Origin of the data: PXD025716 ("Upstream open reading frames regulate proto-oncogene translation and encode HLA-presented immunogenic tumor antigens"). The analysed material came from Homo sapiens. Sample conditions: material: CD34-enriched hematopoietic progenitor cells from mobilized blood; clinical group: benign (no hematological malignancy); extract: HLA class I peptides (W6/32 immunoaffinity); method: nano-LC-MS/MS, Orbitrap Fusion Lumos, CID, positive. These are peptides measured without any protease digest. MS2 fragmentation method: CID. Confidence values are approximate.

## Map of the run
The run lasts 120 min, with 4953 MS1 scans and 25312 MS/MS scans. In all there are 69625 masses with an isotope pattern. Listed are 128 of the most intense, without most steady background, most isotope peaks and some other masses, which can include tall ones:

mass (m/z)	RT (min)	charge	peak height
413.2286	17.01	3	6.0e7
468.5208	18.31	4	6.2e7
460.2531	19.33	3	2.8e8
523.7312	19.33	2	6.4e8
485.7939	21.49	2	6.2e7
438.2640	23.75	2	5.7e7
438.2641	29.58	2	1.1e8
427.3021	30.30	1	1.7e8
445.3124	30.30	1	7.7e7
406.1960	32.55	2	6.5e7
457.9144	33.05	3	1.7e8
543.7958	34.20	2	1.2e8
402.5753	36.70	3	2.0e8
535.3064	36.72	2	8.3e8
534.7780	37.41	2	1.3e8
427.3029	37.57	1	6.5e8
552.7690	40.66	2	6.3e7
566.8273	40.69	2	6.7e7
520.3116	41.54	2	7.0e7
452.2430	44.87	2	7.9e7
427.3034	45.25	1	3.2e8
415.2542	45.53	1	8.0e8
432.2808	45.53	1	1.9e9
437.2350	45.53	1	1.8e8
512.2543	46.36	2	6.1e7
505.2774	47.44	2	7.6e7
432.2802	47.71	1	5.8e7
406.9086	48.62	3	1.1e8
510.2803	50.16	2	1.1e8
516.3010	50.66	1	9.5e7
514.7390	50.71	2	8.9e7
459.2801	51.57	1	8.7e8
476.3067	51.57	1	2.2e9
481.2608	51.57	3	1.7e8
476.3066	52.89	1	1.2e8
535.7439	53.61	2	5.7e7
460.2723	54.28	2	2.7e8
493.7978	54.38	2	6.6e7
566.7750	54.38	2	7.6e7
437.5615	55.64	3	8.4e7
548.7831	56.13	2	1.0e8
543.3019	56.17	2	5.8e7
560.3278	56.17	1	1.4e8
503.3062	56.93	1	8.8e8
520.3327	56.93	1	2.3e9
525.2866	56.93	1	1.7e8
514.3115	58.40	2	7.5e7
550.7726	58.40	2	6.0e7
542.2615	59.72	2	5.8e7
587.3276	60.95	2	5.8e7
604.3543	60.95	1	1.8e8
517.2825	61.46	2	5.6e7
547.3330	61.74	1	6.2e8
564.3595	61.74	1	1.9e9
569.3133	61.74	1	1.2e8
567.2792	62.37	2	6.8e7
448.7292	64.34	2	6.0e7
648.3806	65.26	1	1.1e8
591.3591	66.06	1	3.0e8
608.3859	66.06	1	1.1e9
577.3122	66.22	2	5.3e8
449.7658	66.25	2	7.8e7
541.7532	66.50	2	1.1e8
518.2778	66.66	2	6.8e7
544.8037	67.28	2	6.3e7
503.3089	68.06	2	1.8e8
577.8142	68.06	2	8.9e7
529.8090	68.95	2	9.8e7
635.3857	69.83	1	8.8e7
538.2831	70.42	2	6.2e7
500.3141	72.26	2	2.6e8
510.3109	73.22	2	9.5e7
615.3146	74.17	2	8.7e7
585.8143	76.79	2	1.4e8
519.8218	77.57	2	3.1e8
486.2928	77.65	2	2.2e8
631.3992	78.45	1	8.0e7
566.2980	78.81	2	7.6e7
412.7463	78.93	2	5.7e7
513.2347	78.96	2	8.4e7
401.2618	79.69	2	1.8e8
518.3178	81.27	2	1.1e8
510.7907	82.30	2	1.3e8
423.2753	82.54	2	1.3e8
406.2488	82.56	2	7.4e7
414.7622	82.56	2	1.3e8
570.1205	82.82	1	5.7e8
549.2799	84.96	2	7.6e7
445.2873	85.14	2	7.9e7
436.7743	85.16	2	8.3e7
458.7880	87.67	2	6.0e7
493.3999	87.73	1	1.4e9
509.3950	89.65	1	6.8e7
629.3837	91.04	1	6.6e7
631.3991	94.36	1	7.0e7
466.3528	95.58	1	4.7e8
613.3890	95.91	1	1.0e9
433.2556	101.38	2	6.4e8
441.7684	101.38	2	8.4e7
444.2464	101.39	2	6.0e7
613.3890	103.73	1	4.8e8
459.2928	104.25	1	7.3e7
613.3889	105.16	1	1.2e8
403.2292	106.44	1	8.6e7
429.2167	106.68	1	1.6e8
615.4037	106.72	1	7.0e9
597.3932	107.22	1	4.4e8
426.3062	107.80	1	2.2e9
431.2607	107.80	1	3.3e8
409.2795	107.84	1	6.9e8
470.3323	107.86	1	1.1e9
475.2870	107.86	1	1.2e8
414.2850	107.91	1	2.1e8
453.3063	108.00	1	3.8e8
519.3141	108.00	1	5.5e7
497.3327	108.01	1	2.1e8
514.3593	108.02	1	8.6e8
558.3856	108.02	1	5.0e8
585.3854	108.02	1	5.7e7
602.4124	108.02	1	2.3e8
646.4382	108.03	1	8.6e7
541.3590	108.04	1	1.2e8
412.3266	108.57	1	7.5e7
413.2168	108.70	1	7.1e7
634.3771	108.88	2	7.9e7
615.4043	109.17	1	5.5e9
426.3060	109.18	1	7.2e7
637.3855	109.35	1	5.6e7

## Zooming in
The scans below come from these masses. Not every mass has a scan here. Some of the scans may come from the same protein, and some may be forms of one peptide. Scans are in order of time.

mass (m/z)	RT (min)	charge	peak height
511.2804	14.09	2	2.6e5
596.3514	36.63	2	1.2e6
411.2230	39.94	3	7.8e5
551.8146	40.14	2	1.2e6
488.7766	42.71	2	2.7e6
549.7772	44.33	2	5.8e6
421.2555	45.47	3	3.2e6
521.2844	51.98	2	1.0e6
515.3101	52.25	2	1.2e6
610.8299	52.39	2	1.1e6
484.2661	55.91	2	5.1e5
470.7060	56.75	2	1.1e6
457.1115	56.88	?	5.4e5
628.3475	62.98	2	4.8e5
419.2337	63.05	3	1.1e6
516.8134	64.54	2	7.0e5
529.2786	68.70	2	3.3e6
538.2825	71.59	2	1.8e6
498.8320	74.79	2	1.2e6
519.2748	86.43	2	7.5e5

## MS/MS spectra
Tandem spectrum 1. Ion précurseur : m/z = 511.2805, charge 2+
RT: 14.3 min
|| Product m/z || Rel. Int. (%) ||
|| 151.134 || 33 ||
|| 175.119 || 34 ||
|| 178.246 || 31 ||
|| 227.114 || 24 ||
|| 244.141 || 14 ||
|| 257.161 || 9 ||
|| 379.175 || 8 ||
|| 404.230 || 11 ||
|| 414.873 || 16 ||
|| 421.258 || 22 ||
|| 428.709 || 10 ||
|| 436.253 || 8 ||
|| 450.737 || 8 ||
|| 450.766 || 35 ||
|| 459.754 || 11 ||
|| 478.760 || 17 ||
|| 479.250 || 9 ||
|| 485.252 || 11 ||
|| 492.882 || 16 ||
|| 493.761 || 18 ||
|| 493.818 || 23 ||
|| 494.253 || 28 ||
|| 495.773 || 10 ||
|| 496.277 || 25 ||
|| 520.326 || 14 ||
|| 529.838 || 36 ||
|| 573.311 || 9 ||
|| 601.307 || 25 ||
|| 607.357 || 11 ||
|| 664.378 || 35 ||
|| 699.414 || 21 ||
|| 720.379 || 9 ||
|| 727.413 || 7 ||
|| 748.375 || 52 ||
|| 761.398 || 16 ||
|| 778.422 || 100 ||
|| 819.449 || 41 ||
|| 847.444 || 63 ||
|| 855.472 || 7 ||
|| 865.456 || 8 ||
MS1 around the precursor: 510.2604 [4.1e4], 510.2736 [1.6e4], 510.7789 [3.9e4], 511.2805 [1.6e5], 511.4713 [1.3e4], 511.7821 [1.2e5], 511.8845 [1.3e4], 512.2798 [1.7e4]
Ions assigned: 175.119 is y(1), 227.114 is b(2)-17, 244.141 is b(2), 257.161 is y(2)-17, 404.230 is y(3)-17, 421.258 is y(3), 520.326 is y(4), 573.311 is a(6), 601.307 is b(6), 607.357 is y(5), 664.378 is y(6), 720.379 is a(7), 748.375 is b(7), 761.398 is y(7)-17, 778.422 is y(7), 819.449 is a(8), 847.444 is b(8)
ID: SRNGSVFVR
Probability: 0.99
Close rivals: none
Protein: Rho GTPase-activating protein 31 (ARHGAP31, Q2M1Z3)

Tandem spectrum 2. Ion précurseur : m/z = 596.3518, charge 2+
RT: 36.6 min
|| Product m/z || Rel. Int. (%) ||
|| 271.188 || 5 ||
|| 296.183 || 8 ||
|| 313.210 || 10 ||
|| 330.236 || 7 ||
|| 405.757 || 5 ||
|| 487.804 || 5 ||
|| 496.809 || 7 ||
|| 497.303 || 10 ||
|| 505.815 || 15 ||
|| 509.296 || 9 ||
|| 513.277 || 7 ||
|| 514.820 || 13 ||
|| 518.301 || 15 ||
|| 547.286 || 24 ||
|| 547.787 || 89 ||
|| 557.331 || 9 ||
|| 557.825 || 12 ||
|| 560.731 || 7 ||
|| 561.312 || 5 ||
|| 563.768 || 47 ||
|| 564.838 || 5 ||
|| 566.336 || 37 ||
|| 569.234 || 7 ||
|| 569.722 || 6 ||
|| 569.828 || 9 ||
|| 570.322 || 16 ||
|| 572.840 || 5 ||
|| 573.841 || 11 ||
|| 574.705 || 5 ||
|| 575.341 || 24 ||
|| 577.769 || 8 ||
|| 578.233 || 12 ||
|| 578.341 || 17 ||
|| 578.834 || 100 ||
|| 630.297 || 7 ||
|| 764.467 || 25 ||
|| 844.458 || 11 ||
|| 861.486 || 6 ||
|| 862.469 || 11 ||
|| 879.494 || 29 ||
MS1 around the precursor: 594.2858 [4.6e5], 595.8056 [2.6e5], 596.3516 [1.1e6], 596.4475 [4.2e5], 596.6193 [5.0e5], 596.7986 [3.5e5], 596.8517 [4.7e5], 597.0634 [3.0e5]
Ions assigned: 296.183 is b(2)-17, 313.210 is b(2), 405.757 is b(6)^2, 496.809 is b(8)-18^2, 497.303 is b(8)-17^2, 505.815 is b(8)^2, 509.296 is y(8)-18^2, 518.301 is y(8)^2, 764.467 is y(6), 861.486 is y(7)-18, 862.469 is y(7)-17, 879.494 is y(7)
ID: RRDLLRLSY
Probability: 0.99
Close rivals: none
Protein: Double-stranded RNA-specific adenosine deaminase (ADAR, P55265)

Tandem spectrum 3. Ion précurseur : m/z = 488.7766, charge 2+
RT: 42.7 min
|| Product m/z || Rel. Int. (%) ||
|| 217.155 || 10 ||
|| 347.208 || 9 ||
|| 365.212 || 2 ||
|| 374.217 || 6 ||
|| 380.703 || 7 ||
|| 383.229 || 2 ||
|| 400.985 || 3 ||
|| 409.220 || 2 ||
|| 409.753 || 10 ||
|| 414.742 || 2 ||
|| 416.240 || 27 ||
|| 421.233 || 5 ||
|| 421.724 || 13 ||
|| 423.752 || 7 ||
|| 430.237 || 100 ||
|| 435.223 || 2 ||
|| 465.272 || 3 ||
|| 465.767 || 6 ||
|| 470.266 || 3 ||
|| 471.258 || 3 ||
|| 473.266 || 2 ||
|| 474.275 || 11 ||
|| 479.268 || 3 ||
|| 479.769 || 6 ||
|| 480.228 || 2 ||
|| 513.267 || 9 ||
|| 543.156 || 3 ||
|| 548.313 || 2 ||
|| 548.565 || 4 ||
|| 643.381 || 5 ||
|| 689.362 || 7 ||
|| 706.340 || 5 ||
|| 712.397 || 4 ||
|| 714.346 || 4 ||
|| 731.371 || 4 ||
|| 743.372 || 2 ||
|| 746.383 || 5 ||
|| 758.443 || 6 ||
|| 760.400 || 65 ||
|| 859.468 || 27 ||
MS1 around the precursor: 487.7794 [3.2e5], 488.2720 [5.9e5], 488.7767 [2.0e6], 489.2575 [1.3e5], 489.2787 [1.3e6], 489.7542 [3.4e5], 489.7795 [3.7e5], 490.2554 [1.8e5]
Ions assigned: 217.155 is y(2), 347.208 is b(3), 380.703 is b(7)^2, 421.233 is b(8)-18^2, 421.724 is b(8)-17^2, 430.237 is b(8)^2, 471.258 is KNDL internal, 479.769 is precursor-18^2, 689.362 is b(6), 743.372 is b(7)-17, 758.443 is y(7), 760.400 is b(7), 859.468 is b(8)
ID: FAKNDLAVV
Probability: 0.99
Close rivals: none
Protein: Nucleolin (NCL, P19338)

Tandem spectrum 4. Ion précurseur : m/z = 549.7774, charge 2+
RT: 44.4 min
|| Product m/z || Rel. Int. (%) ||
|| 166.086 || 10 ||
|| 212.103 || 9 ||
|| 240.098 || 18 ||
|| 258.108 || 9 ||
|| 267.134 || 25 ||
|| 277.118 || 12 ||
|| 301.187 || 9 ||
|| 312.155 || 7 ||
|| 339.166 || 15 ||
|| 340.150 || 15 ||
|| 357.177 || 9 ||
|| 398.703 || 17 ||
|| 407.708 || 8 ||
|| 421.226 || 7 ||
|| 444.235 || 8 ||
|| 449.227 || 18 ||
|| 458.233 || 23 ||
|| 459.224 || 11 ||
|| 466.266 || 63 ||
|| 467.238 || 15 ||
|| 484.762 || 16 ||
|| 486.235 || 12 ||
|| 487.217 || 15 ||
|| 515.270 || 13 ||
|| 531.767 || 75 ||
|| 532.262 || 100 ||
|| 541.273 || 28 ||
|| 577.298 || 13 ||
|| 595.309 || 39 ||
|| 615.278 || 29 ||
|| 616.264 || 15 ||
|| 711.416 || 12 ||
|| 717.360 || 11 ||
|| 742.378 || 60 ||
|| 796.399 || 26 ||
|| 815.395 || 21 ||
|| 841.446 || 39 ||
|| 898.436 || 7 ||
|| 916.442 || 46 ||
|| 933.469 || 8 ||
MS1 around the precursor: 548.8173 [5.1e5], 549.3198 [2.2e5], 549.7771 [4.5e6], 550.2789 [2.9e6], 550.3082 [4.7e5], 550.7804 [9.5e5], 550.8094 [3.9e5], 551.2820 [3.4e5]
Ions assigned: 166.086 is y(1), 240.098 is b(2)-18, 258.108 is b(2), 267.134 is y(2), 277.118 is FE internal, 301.187 is KAT internal, 339.166 is b(3)-18, 340.150 is b(3)-17, 357.177 is b(3), 407.708 is b(7)-18^2, 421.226 is y(7)^2, 458.233 is b(8)-18^2, 466.266 is y(4), 467.238 is b(8)^2, 486.235 is b(4)-18, 487.217 is b(4)-17, 577.298 is y(5)-18, 595.309 is y(5), 615.278 is b(5)-18, 616.264 is b(5)-17, 742.378 is y(6), 815.395 is b(7)-17, 841.446 is y(7), 916.442 is b(8)-17, 933.469 is b(8)
ID: QEVFEKATF
Probability: 0.99
Close rivals: none
Protein: Nucleolin (NCL, P19338)

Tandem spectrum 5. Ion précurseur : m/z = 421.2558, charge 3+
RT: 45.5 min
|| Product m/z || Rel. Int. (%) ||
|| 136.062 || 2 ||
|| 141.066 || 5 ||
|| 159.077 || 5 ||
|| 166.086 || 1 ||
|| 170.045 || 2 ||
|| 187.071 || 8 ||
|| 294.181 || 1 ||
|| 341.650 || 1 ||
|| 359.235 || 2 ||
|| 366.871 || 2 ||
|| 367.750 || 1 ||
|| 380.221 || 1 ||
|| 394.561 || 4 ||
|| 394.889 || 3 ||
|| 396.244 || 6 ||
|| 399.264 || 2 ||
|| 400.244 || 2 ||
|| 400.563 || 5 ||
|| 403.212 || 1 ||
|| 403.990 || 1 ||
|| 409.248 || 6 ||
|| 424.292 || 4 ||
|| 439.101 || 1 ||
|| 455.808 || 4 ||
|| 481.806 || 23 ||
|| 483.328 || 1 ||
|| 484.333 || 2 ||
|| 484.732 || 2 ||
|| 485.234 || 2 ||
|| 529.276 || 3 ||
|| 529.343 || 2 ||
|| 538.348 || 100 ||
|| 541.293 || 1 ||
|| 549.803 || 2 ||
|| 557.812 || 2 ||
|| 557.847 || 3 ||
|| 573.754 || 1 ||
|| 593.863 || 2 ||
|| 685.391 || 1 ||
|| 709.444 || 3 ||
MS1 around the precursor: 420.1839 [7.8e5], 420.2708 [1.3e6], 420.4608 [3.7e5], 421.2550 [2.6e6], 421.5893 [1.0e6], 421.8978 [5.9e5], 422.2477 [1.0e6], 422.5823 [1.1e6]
Ions assigned: 159.077 is a(2), 166.086 is y(1), 187.071 is b(2), 294.181 is y(2), 359.235 is y(6)-17^2, 367.750 is y(6)^2, 424.292 is y(7)^2, 481.806 is y(8)^2, 529.343 is y(9)-18^2, 538.348 is y(9)^2, 593.863 is y(10)-18^2
ID: GEIDLAKLKKF
Probability: 0.99
Close rivals: none
Protein: DNA replication licensing factor MCM5 (MCM5, P33992)

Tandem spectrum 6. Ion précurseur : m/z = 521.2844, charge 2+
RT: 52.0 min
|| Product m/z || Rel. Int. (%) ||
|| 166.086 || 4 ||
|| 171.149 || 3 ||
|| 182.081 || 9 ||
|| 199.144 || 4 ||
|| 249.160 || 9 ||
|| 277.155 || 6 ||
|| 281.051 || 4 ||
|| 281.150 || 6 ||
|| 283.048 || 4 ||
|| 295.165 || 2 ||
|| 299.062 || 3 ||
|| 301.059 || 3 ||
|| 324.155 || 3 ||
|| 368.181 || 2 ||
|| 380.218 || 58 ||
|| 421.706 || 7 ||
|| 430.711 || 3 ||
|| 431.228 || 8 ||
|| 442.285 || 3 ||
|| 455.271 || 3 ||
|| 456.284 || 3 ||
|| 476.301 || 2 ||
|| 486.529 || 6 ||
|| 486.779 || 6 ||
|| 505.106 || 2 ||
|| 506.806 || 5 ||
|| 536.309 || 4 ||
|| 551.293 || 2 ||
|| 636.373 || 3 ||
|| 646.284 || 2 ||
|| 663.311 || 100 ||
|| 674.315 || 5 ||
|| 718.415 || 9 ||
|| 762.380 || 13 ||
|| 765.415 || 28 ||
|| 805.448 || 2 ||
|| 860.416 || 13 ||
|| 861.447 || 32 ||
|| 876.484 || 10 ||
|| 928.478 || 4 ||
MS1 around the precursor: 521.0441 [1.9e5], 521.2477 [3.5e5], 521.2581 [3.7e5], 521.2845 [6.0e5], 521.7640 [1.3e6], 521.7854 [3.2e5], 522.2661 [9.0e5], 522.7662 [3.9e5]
Ions assigned: 166.086 is y(1), 249.160 is a(2), 277.155 is b(2), 324.155 is y(3), 636.373 is y(6), 718.415 is b(6), 765.415 is y(7), 805.448 is b(7), 876.484 is b(8), 928.478 is y(8)
ID: IYEKLASAF
Probability: 0.99
Close rivals: none
Protein: Signal recognition particle subunit SRP68 (SRP68, Q9UHB9)
Probable second peptide in the scan: SQYQGVVVY/2 at m/z 521.76, with 182.081 is y(1), 281.150 is y(2), 380.218 is y(3), 536.309 is y(5), 663.311 is b(6), 762.380 is b(7), 861.447 is b(8)

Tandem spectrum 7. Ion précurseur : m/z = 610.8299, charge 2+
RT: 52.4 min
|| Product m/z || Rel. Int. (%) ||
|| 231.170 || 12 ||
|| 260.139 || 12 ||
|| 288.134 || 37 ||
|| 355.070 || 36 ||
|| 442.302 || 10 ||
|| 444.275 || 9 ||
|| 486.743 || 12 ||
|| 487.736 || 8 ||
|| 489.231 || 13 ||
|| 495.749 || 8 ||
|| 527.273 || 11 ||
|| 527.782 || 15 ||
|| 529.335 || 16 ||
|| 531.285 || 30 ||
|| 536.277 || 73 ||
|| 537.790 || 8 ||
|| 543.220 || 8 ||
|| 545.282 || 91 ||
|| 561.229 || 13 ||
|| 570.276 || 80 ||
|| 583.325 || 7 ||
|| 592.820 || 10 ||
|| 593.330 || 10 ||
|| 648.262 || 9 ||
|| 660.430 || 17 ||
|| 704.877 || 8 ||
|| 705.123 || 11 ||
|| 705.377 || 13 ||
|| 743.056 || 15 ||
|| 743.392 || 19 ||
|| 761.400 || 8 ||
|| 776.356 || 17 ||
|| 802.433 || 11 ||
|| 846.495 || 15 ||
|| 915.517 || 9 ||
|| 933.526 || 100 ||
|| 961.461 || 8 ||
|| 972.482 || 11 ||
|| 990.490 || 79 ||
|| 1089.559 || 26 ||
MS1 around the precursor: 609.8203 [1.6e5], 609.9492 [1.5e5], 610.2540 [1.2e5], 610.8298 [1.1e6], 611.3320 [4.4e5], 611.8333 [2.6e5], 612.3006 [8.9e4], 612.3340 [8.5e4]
Ions assigned: 231.170 is y(2), 260.139 is a(2), 288.134 is b(2), 442.302 is KTLV internal, 486.743 is b(9)-18^2, 495.749 is b(9)^2, 536.277 is b(10)-18^2, 543.220 is b(5)-18, 545.282 is b(10)^2, 561.229 is b(5), 648.262 is b(6), 660.430 is y(6), 776.356 is b(7), 846.495 is y(8), 915.517 is y(9)-18, 933.526 is y(9), 972.482 is b(9)-18, 990.490 is b(9), 1089.559 is b(10)
ID: TWSGESKTLVL
Probability: 0.99
Close rivals: none
Protein: Nucleolin (NCL, P19338)

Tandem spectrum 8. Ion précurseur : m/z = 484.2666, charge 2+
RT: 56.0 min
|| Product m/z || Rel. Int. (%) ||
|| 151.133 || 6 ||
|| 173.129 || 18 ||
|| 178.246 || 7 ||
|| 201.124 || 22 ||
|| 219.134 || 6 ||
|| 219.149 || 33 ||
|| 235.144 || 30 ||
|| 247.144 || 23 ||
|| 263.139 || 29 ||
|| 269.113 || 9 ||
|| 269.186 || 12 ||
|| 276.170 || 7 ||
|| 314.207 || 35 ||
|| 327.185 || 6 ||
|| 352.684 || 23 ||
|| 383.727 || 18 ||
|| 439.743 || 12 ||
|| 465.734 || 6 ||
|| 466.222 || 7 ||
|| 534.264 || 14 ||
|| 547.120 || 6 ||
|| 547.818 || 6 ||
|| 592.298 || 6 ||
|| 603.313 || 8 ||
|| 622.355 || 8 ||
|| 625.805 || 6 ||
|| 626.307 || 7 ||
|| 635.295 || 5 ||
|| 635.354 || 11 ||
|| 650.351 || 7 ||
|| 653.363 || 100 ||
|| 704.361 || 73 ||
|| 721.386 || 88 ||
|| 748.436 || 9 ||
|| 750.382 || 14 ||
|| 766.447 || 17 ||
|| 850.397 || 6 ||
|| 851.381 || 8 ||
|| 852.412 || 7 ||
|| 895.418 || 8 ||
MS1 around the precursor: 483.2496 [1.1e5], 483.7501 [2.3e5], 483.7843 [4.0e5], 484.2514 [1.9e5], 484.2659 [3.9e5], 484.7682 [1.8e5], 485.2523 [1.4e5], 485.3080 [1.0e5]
Ions assigned: 201.124 is y(2)-17, 219.149 is a(2), 247.144 is b(2), 276.170 is FK internal, 352.684 is y(7)-17^2, 439.743 is b(8)^2, 603.313 is b(6), 650.351 is y(6), 704.361 is y(7)-17, 721.386 is y(7), 750.382 is b(7)
ID: FVADGIFKA
Probability: 0.99
Close rivals: none
Protein: Small ribosomal subunit protein uS3 (RPS3, P23396)

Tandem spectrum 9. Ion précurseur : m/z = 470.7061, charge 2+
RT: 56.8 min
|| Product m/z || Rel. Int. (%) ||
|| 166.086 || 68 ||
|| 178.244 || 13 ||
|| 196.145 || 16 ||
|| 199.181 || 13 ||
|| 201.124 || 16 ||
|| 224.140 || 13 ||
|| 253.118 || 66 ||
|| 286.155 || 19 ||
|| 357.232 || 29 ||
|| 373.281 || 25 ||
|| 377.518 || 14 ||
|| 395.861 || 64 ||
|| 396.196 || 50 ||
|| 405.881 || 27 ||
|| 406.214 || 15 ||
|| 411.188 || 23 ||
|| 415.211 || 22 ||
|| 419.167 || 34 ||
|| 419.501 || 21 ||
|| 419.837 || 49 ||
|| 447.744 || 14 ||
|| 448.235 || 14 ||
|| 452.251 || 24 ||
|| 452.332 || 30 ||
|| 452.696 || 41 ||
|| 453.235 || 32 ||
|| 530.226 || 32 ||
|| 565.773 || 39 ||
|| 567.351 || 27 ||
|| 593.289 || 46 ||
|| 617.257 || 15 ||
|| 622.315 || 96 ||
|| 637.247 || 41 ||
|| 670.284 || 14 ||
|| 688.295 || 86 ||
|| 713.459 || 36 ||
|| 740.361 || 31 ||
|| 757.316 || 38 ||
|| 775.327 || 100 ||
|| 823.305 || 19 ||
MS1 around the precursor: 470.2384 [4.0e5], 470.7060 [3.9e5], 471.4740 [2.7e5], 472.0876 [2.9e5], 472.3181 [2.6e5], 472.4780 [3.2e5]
Ions assigned: 166.086 is y(1), 253.118 is y(2), 286.155 is b(2), 411.188 is y(4), 530.226 is b(4), 617.257 is b(5), 637.247 is y(6)-18, 670.284 is b(6)-18, 688.295 is b(6), 757.316 is b(7)-18, 775.327 is b(7)
ID: VWDESASF
Probability: 0.99
Close rivals: none
Protein: Extended synaptotagmin-1 (ESYT1, Q9BSJ8)

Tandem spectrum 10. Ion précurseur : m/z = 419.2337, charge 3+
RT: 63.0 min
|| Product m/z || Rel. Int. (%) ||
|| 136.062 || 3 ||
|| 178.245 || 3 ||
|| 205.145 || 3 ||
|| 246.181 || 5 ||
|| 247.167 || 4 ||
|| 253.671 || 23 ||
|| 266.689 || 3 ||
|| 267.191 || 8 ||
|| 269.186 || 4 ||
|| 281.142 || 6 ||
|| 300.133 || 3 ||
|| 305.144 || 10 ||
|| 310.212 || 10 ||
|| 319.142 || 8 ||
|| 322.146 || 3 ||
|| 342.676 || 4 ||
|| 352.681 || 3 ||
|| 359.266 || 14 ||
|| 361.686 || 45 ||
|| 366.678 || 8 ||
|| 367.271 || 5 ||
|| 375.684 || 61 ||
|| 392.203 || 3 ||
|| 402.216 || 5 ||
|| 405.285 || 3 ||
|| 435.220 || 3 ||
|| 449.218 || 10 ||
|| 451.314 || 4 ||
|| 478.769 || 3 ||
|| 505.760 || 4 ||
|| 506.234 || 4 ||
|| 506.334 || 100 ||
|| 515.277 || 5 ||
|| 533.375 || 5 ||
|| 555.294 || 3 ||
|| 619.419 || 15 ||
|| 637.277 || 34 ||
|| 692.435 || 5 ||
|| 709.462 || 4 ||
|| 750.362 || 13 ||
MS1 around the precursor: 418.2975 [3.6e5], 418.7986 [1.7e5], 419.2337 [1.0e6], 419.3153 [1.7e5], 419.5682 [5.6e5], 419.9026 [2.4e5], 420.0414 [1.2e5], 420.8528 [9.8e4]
Ions assigned: 246.181 is y(2), 253.671 is y(4)^2, 310.212 is y(5)^2, 319.142 is b(5)^2, 359.266 is y(3), 366.678 is b(6)-18^2, 375.684 is b(6)^2, 392.203 is MIF internal, 449.218 is b(7)^2, 505.760 is b(8)^2, 506.234 is b(4), 506.334 is y(4), 555.294 is b(9)^2, 619.419 is y(5), 637.277 is b(5), 750.362 is b(6)
ID: SRFDMIFIVK
Probability: 0.99
Close rivals: none
Protein: DNA replication licensing factor MCM5 (MCM5, P33992)

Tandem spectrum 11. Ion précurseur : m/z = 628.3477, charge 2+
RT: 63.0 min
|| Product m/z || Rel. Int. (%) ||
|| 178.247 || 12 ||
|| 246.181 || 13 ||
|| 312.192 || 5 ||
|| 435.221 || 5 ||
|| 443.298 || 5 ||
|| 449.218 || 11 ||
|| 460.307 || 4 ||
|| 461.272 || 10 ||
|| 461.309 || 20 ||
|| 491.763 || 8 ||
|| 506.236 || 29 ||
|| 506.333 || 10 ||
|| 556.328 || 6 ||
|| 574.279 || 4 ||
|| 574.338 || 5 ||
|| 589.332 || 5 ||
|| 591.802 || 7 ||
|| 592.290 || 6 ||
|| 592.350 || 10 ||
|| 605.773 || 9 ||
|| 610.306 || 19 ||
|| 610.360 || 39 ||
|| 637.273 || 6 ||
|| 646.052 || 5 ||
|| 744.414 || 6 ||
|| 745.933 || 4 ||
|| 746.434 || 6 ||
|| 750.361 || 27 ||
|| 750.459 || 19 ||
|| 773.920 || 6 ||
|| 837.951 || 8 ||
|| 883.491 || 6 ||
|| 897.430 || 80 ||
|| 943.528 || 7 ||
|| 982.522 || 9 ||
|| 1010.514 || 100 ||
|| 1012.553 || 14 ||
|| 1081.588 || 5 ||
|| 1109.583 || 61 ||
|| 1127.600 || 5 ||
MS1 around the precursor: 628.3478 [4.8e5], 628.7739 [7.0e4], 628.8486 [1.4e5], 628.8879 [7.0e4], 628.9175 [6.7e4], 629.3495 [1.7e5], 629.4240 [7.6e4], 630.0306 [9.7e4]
The same neutral mass as scan 10, in a different charge state and at about the same time. Recurring here: scan 10's b(4), b(5), b(6), b(7)^2, y(2) and y(4).
Ions assigned: 246.181 is y(2), 449.218 is b(7)^2, 506.236 is b(4), 506.333 is y(4), 637.273 is b(5), 750.361 is b(6), 750.459 is y(6), 897.430 is b(7), 982.522 is a(8), 1010.514 is b(8), 1012.553 is y(8), 1081.588 is a(9), 1109.583 is b(9)
ID: SRFDMIFIVK
Probability: 0.99
Close rivals: none
Protein: DNA replication licensing factor MCM5 (MCM5, P33992)

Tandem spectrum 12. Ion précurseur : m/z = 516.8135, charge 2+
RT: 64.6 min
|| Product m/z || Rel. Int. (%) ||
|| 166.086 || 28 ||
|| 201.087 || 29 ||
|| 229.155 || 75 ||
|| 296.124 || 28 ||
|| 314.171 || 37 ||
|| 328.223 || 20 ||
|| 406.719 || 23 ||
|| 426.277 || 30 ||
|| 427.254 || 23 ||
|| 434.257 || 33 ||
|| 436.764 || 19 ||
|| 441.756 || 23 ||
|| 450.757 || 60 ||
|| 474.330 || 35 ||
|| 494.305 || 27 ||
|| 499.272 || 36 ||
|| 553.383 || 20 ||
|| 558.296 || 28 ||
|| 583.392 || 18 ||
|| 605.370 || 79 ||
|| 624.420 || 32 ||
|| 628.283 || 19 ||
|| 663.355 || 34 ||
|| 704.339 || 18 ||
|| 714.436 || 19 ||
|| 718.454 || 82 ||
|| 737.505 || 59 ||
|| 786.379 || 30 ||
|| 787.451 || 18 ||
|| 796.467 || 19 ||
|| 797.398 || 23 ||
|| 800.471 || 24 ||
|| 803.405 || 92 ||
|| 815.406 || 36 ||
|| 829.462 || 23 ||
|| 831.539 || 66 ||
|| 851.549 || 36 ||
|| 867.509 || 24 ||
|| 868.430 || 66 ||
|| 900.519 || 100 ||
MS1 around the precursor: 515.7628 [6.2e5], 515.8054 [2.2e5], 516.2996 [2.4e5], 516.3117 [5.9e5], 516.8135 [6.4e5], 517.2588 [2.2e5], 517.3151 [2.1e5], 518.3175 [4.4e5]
Ions assigned: 296.124 is y(2), 426.277 is b(8)^2, 553.383 is b(5), 624.420 is b(6), 737.505 is b(7), 851.549 is b(8)
ID: IRLGLALNY
Probability: 0.90
Close rivals: none
Protein: 14-3-3 protein gamma (YWHAG, P61981)

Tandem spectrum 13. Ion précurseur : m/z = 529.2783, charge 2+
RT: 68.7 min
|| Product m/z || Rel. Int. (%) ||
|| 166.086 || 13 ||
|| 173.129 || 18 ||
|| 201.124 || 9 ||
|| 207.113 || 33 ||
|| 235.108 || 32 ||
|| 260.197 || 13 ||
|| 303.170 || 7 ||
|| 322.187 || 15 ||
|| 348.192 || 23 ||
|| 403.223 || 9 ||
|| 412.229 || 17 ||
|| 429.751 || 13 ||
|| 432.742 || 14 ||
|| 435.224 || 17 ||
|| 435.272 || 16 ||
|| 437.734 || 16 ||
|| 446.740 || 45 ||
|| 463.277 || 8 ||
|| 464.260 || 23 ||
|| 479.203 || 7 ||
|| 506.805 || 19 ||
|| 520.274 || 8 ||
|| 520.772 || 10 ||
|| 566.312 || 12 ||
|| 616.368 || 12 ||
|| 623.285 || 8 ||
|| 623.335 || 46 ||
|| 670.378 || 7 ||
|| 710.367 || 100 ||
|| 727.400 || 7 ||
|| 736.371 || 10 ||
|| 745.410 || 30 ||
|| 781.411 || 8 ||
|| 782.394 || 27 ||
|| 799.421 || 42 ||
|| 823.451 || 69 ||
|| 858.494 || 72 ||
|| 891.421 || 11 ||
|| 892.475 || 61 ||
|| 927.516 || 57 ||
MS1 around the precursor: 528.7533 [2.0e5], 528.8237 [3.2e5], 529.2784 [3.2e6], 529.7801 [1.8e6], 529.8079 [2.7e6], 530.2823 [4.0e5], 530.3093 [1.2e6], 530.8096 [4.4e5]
Ions assigned: 166.086 is y(1), 173.129 is LS-28 internal, 201.124 is LS internal, 207.113 is a(2), 235.108 is b(2), 322.187 is y(2), 348.192 is b(3), 403.223 is y(7)-18^2, 412.229 is y(7)^2, 435.224 is b(4), 435.272 is y(3), 437.734 is b(8)-18^2, 446.740 is b(8)^2, 520.274 is precursor-18^2, 520.772 is precursor-17^2, 566.312 is y(4), 623.285 is b(6), 623.335 is y(5), 710.367 is y(6), 736.371 is b(7), 823.451 is y(7), 892.475 is b(8)
ID: AYLSGMLRF
Probability: 0.99
Close rivals: none
Protein: Signal recognition particle subunit SRP68 (SRP68, Q9UHB9)

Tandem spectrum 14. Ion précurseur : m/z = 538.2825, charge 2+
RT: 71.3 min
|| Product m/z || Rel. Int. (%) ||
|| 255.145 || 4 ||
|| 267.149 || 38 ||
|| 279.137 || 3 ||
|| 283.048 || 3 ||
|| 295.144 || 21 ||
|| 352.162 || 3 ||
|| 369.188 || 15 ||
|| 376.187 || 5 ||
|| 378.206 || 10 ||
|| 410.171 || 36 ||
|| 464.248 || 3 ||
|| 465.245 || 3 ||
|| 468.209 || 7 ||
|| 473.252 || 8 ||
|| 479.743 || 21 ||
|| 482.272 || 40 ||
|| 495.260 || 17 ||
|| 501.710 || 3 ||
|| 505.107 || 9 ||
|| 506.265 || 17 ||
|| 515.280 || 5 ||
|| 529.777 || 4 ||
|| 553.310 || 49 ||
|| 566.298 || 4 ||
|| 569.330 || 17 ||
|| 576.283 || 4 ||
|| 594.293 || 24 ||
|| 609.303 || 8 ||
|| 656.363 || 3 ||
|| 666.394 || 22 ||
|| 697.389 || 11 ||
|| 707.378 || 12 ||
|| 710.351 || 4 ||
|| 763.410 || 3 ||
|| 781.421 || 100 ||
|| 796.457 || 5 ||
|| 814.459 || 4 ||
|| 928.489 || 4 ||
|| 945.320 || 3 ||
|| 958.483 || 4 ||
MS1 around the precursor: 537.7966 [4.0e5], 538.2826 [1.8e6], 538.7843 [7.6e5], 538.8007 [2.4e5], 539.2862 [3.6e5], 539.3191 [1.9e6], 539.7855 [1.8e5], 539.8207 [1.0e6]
Ions assigned: 255.145 is y(2), 267.149 is a(2), 295.144 is b(2), 352.162 is y(3)-17, 369.188 is y(3), 376.187 is FDL internal, 410.171 is b(3), 465.245 is y(4)-17, 479.743 is b(8)^2, 482.272 is y(4), 553.310 is y(5), 566.298 is a(5), 576.283 is b(5)-18, 594.293 is b(5), 666.394 is y(6), 707.378 is b(6), 763.410 is y(7)-18, 781.421 is y(7), 928.489 is y(8), 958.483 is b(8)
ID: FFDLALNHV
Probability: 0.99
Close rivals: none
Protein: Signal recognition particle subunit SRP68 (SRP68, Q9UHB9)

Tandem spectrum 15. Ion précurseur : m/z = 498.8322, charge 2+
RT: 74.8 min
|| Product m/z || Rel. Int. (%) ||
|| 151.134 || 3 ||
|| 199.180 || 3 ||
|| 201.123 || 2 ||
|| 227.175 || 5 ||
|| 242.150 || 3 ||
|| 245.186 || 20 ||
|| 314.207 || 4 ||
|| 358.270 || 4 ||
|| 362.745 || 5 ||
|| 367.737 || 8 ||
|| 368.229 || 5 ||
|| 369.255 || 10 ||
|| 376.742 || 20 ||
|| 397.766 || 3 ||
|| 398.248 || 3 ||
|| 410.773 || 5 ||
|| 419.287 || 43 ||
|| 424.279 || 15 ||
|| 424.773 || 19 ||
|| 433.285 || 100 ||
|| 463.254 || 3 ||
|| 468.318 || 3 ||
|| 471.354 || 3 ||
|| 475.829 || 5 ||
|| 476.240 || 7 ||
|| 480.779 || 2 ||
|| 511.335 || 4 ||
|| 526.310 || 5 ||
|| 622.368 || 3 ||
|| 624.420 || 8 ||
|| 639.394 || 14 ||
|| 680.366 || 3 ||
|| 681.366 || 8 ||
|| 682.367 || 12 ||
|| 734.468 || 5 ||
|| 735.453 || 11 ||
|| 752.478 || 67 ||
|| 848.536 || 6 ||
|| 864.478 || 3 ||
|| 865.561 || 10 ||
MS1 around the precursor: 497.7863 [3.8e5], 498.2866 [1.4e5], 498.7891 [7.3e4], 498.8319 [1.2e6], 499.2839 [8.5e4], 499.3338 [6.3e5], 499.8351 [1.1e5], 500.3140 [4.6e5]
Ions assigned: 227.175 is y(2)-18, 242.150 is LQ internal, 245.186 is y(2), 358.270 is y(3), 367.737 is b(6)-18^2, 368.229 is b(6)-17^2, 376.742 is b(6)^2, 398.248 is b(3), 424.279 is b(7)-18^2, 424.773 is b(7)-17^2, 433.285 is b(7)^2, 468.318 is LQLL internal, 471.354 is y(4), 511.335 is RLQL internal, 526.310 is b(4), 622.368 is b(5)-17, 639.394 is b(5), 734.468 is b(6)-18, 735.453 is b(6)-17, 752.478 is b(6), 848.536 is b(7)-17, 865.561 is b(7)
ID: QRLQLLLL
Probability: 0.55
Close rivals: LQRAGLLLL (0.15); RQLQLLLL (0.15)
Different peptides fit this precursor.

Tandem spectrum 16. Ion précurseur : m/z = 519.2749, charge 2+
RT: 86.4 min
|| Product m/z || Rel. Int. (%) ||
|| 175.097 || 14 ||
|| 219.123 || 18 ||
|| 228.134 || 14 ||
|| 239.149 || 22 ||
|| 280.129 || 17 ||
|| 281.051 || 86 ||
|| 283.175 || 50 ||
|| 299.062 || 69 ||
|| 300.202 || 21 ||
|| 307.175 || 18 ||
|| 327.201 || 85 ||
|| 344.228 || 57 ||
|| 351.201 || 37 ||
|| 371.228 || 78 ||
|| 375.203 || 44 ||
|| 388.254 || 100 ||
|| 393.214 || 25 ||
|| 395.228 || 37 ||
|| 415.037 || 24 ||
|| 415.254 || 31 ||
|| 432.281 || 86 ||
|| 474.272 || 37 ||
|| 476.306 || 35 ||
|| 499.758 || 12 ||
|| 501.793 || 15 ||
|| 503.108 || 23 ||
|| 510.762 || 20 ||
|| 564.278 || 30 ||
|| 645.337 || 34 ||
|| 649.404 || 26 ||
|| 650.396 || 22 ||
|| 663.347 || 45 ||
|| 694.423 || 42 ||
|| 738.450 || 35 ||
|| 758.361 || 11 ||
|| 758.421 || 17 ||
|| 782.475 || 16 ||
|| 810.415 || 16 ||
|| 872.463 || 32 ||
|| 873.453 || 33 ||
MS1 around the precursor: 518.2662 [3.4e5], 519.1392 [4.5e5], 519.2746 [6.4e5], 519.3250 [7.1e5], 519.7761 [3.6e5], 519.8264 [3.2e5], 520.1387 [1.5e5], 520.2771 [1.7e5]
Ions assigned: 228.134 is b(2), 280.129 is y(2), 375.203 is b(3), 393.214 is y(3), 474.272 is b(4), 510.762 is precursor-17^2, 564.278 is y(5), 645.337 is b(6), 663.347 is y(6), 758.421 is b(7), 810.415 is y(7), 872.463 is b(8)
ID: NLFVGNLNF
Probability: 0.99
Close rivals: none
Protein: Nucleolin (NCL, P19338)

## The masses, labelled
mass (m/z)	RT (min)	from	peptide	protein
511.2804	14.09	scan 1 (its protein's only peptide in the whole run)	SRNGSVFVR	ARHGAP31 (rests on one peptide)
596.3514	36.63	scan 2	RRDLLRLSY	ADAR
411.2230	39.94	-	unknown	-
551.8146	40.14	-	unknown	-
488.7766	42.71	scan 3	FAKNDLAVV	NCL
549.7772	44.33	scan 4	QEVFEKATF	NCL
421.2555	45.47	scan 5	GEIDLAKLKKF	MCM5
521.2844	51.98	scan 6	IYEKLASAF	SRP68
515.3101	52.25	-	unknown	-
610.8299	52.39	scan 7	TWSGESKTLVL	NCL
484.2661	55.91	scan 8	FVADGIFKA	RPS3
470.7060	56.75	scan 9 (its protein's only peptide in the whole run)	VWDESASF	ESYT1 (rests on one peptide)
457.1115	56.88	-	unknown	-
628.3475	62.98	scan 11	SRFDMIFIVK	MCM5
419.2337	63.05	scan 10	SRFDMIFIVK	MCM5
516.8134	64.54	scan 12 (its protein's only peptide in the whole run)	IRLGLALNY	YWHAG (rests on one peptide)
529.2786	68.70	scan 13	AYLSGMLRF	SRP68
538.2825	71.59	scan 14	FFDLALNHV	SRP68
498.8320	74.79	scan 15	QRLQLLLL (uncertain)	-
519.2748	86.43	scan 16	NLFVGNLNF	NCL

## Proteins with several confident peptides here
- Scans 3, 4, 7 and 16: 4 peptides of Nucleolin (NCL, P19338). These scans cover residues 308-316, 331-339, 480-490 and 503-511 of its 710 residues.
- Scans 5, 10 and 11: 2 peptides of DNA replication licensing factor MCM5 (MCM5, P33992). These scans cover residues 512-521 and 552-562 of its 734 residues.
- Scans 6, 13 and 14: 3 peptides of Signal recognition particle subunit SRP68 (SRP68, Q9UHB9). These scans cover residues 191-199, 217-225 and 590-598 of its 627 residues.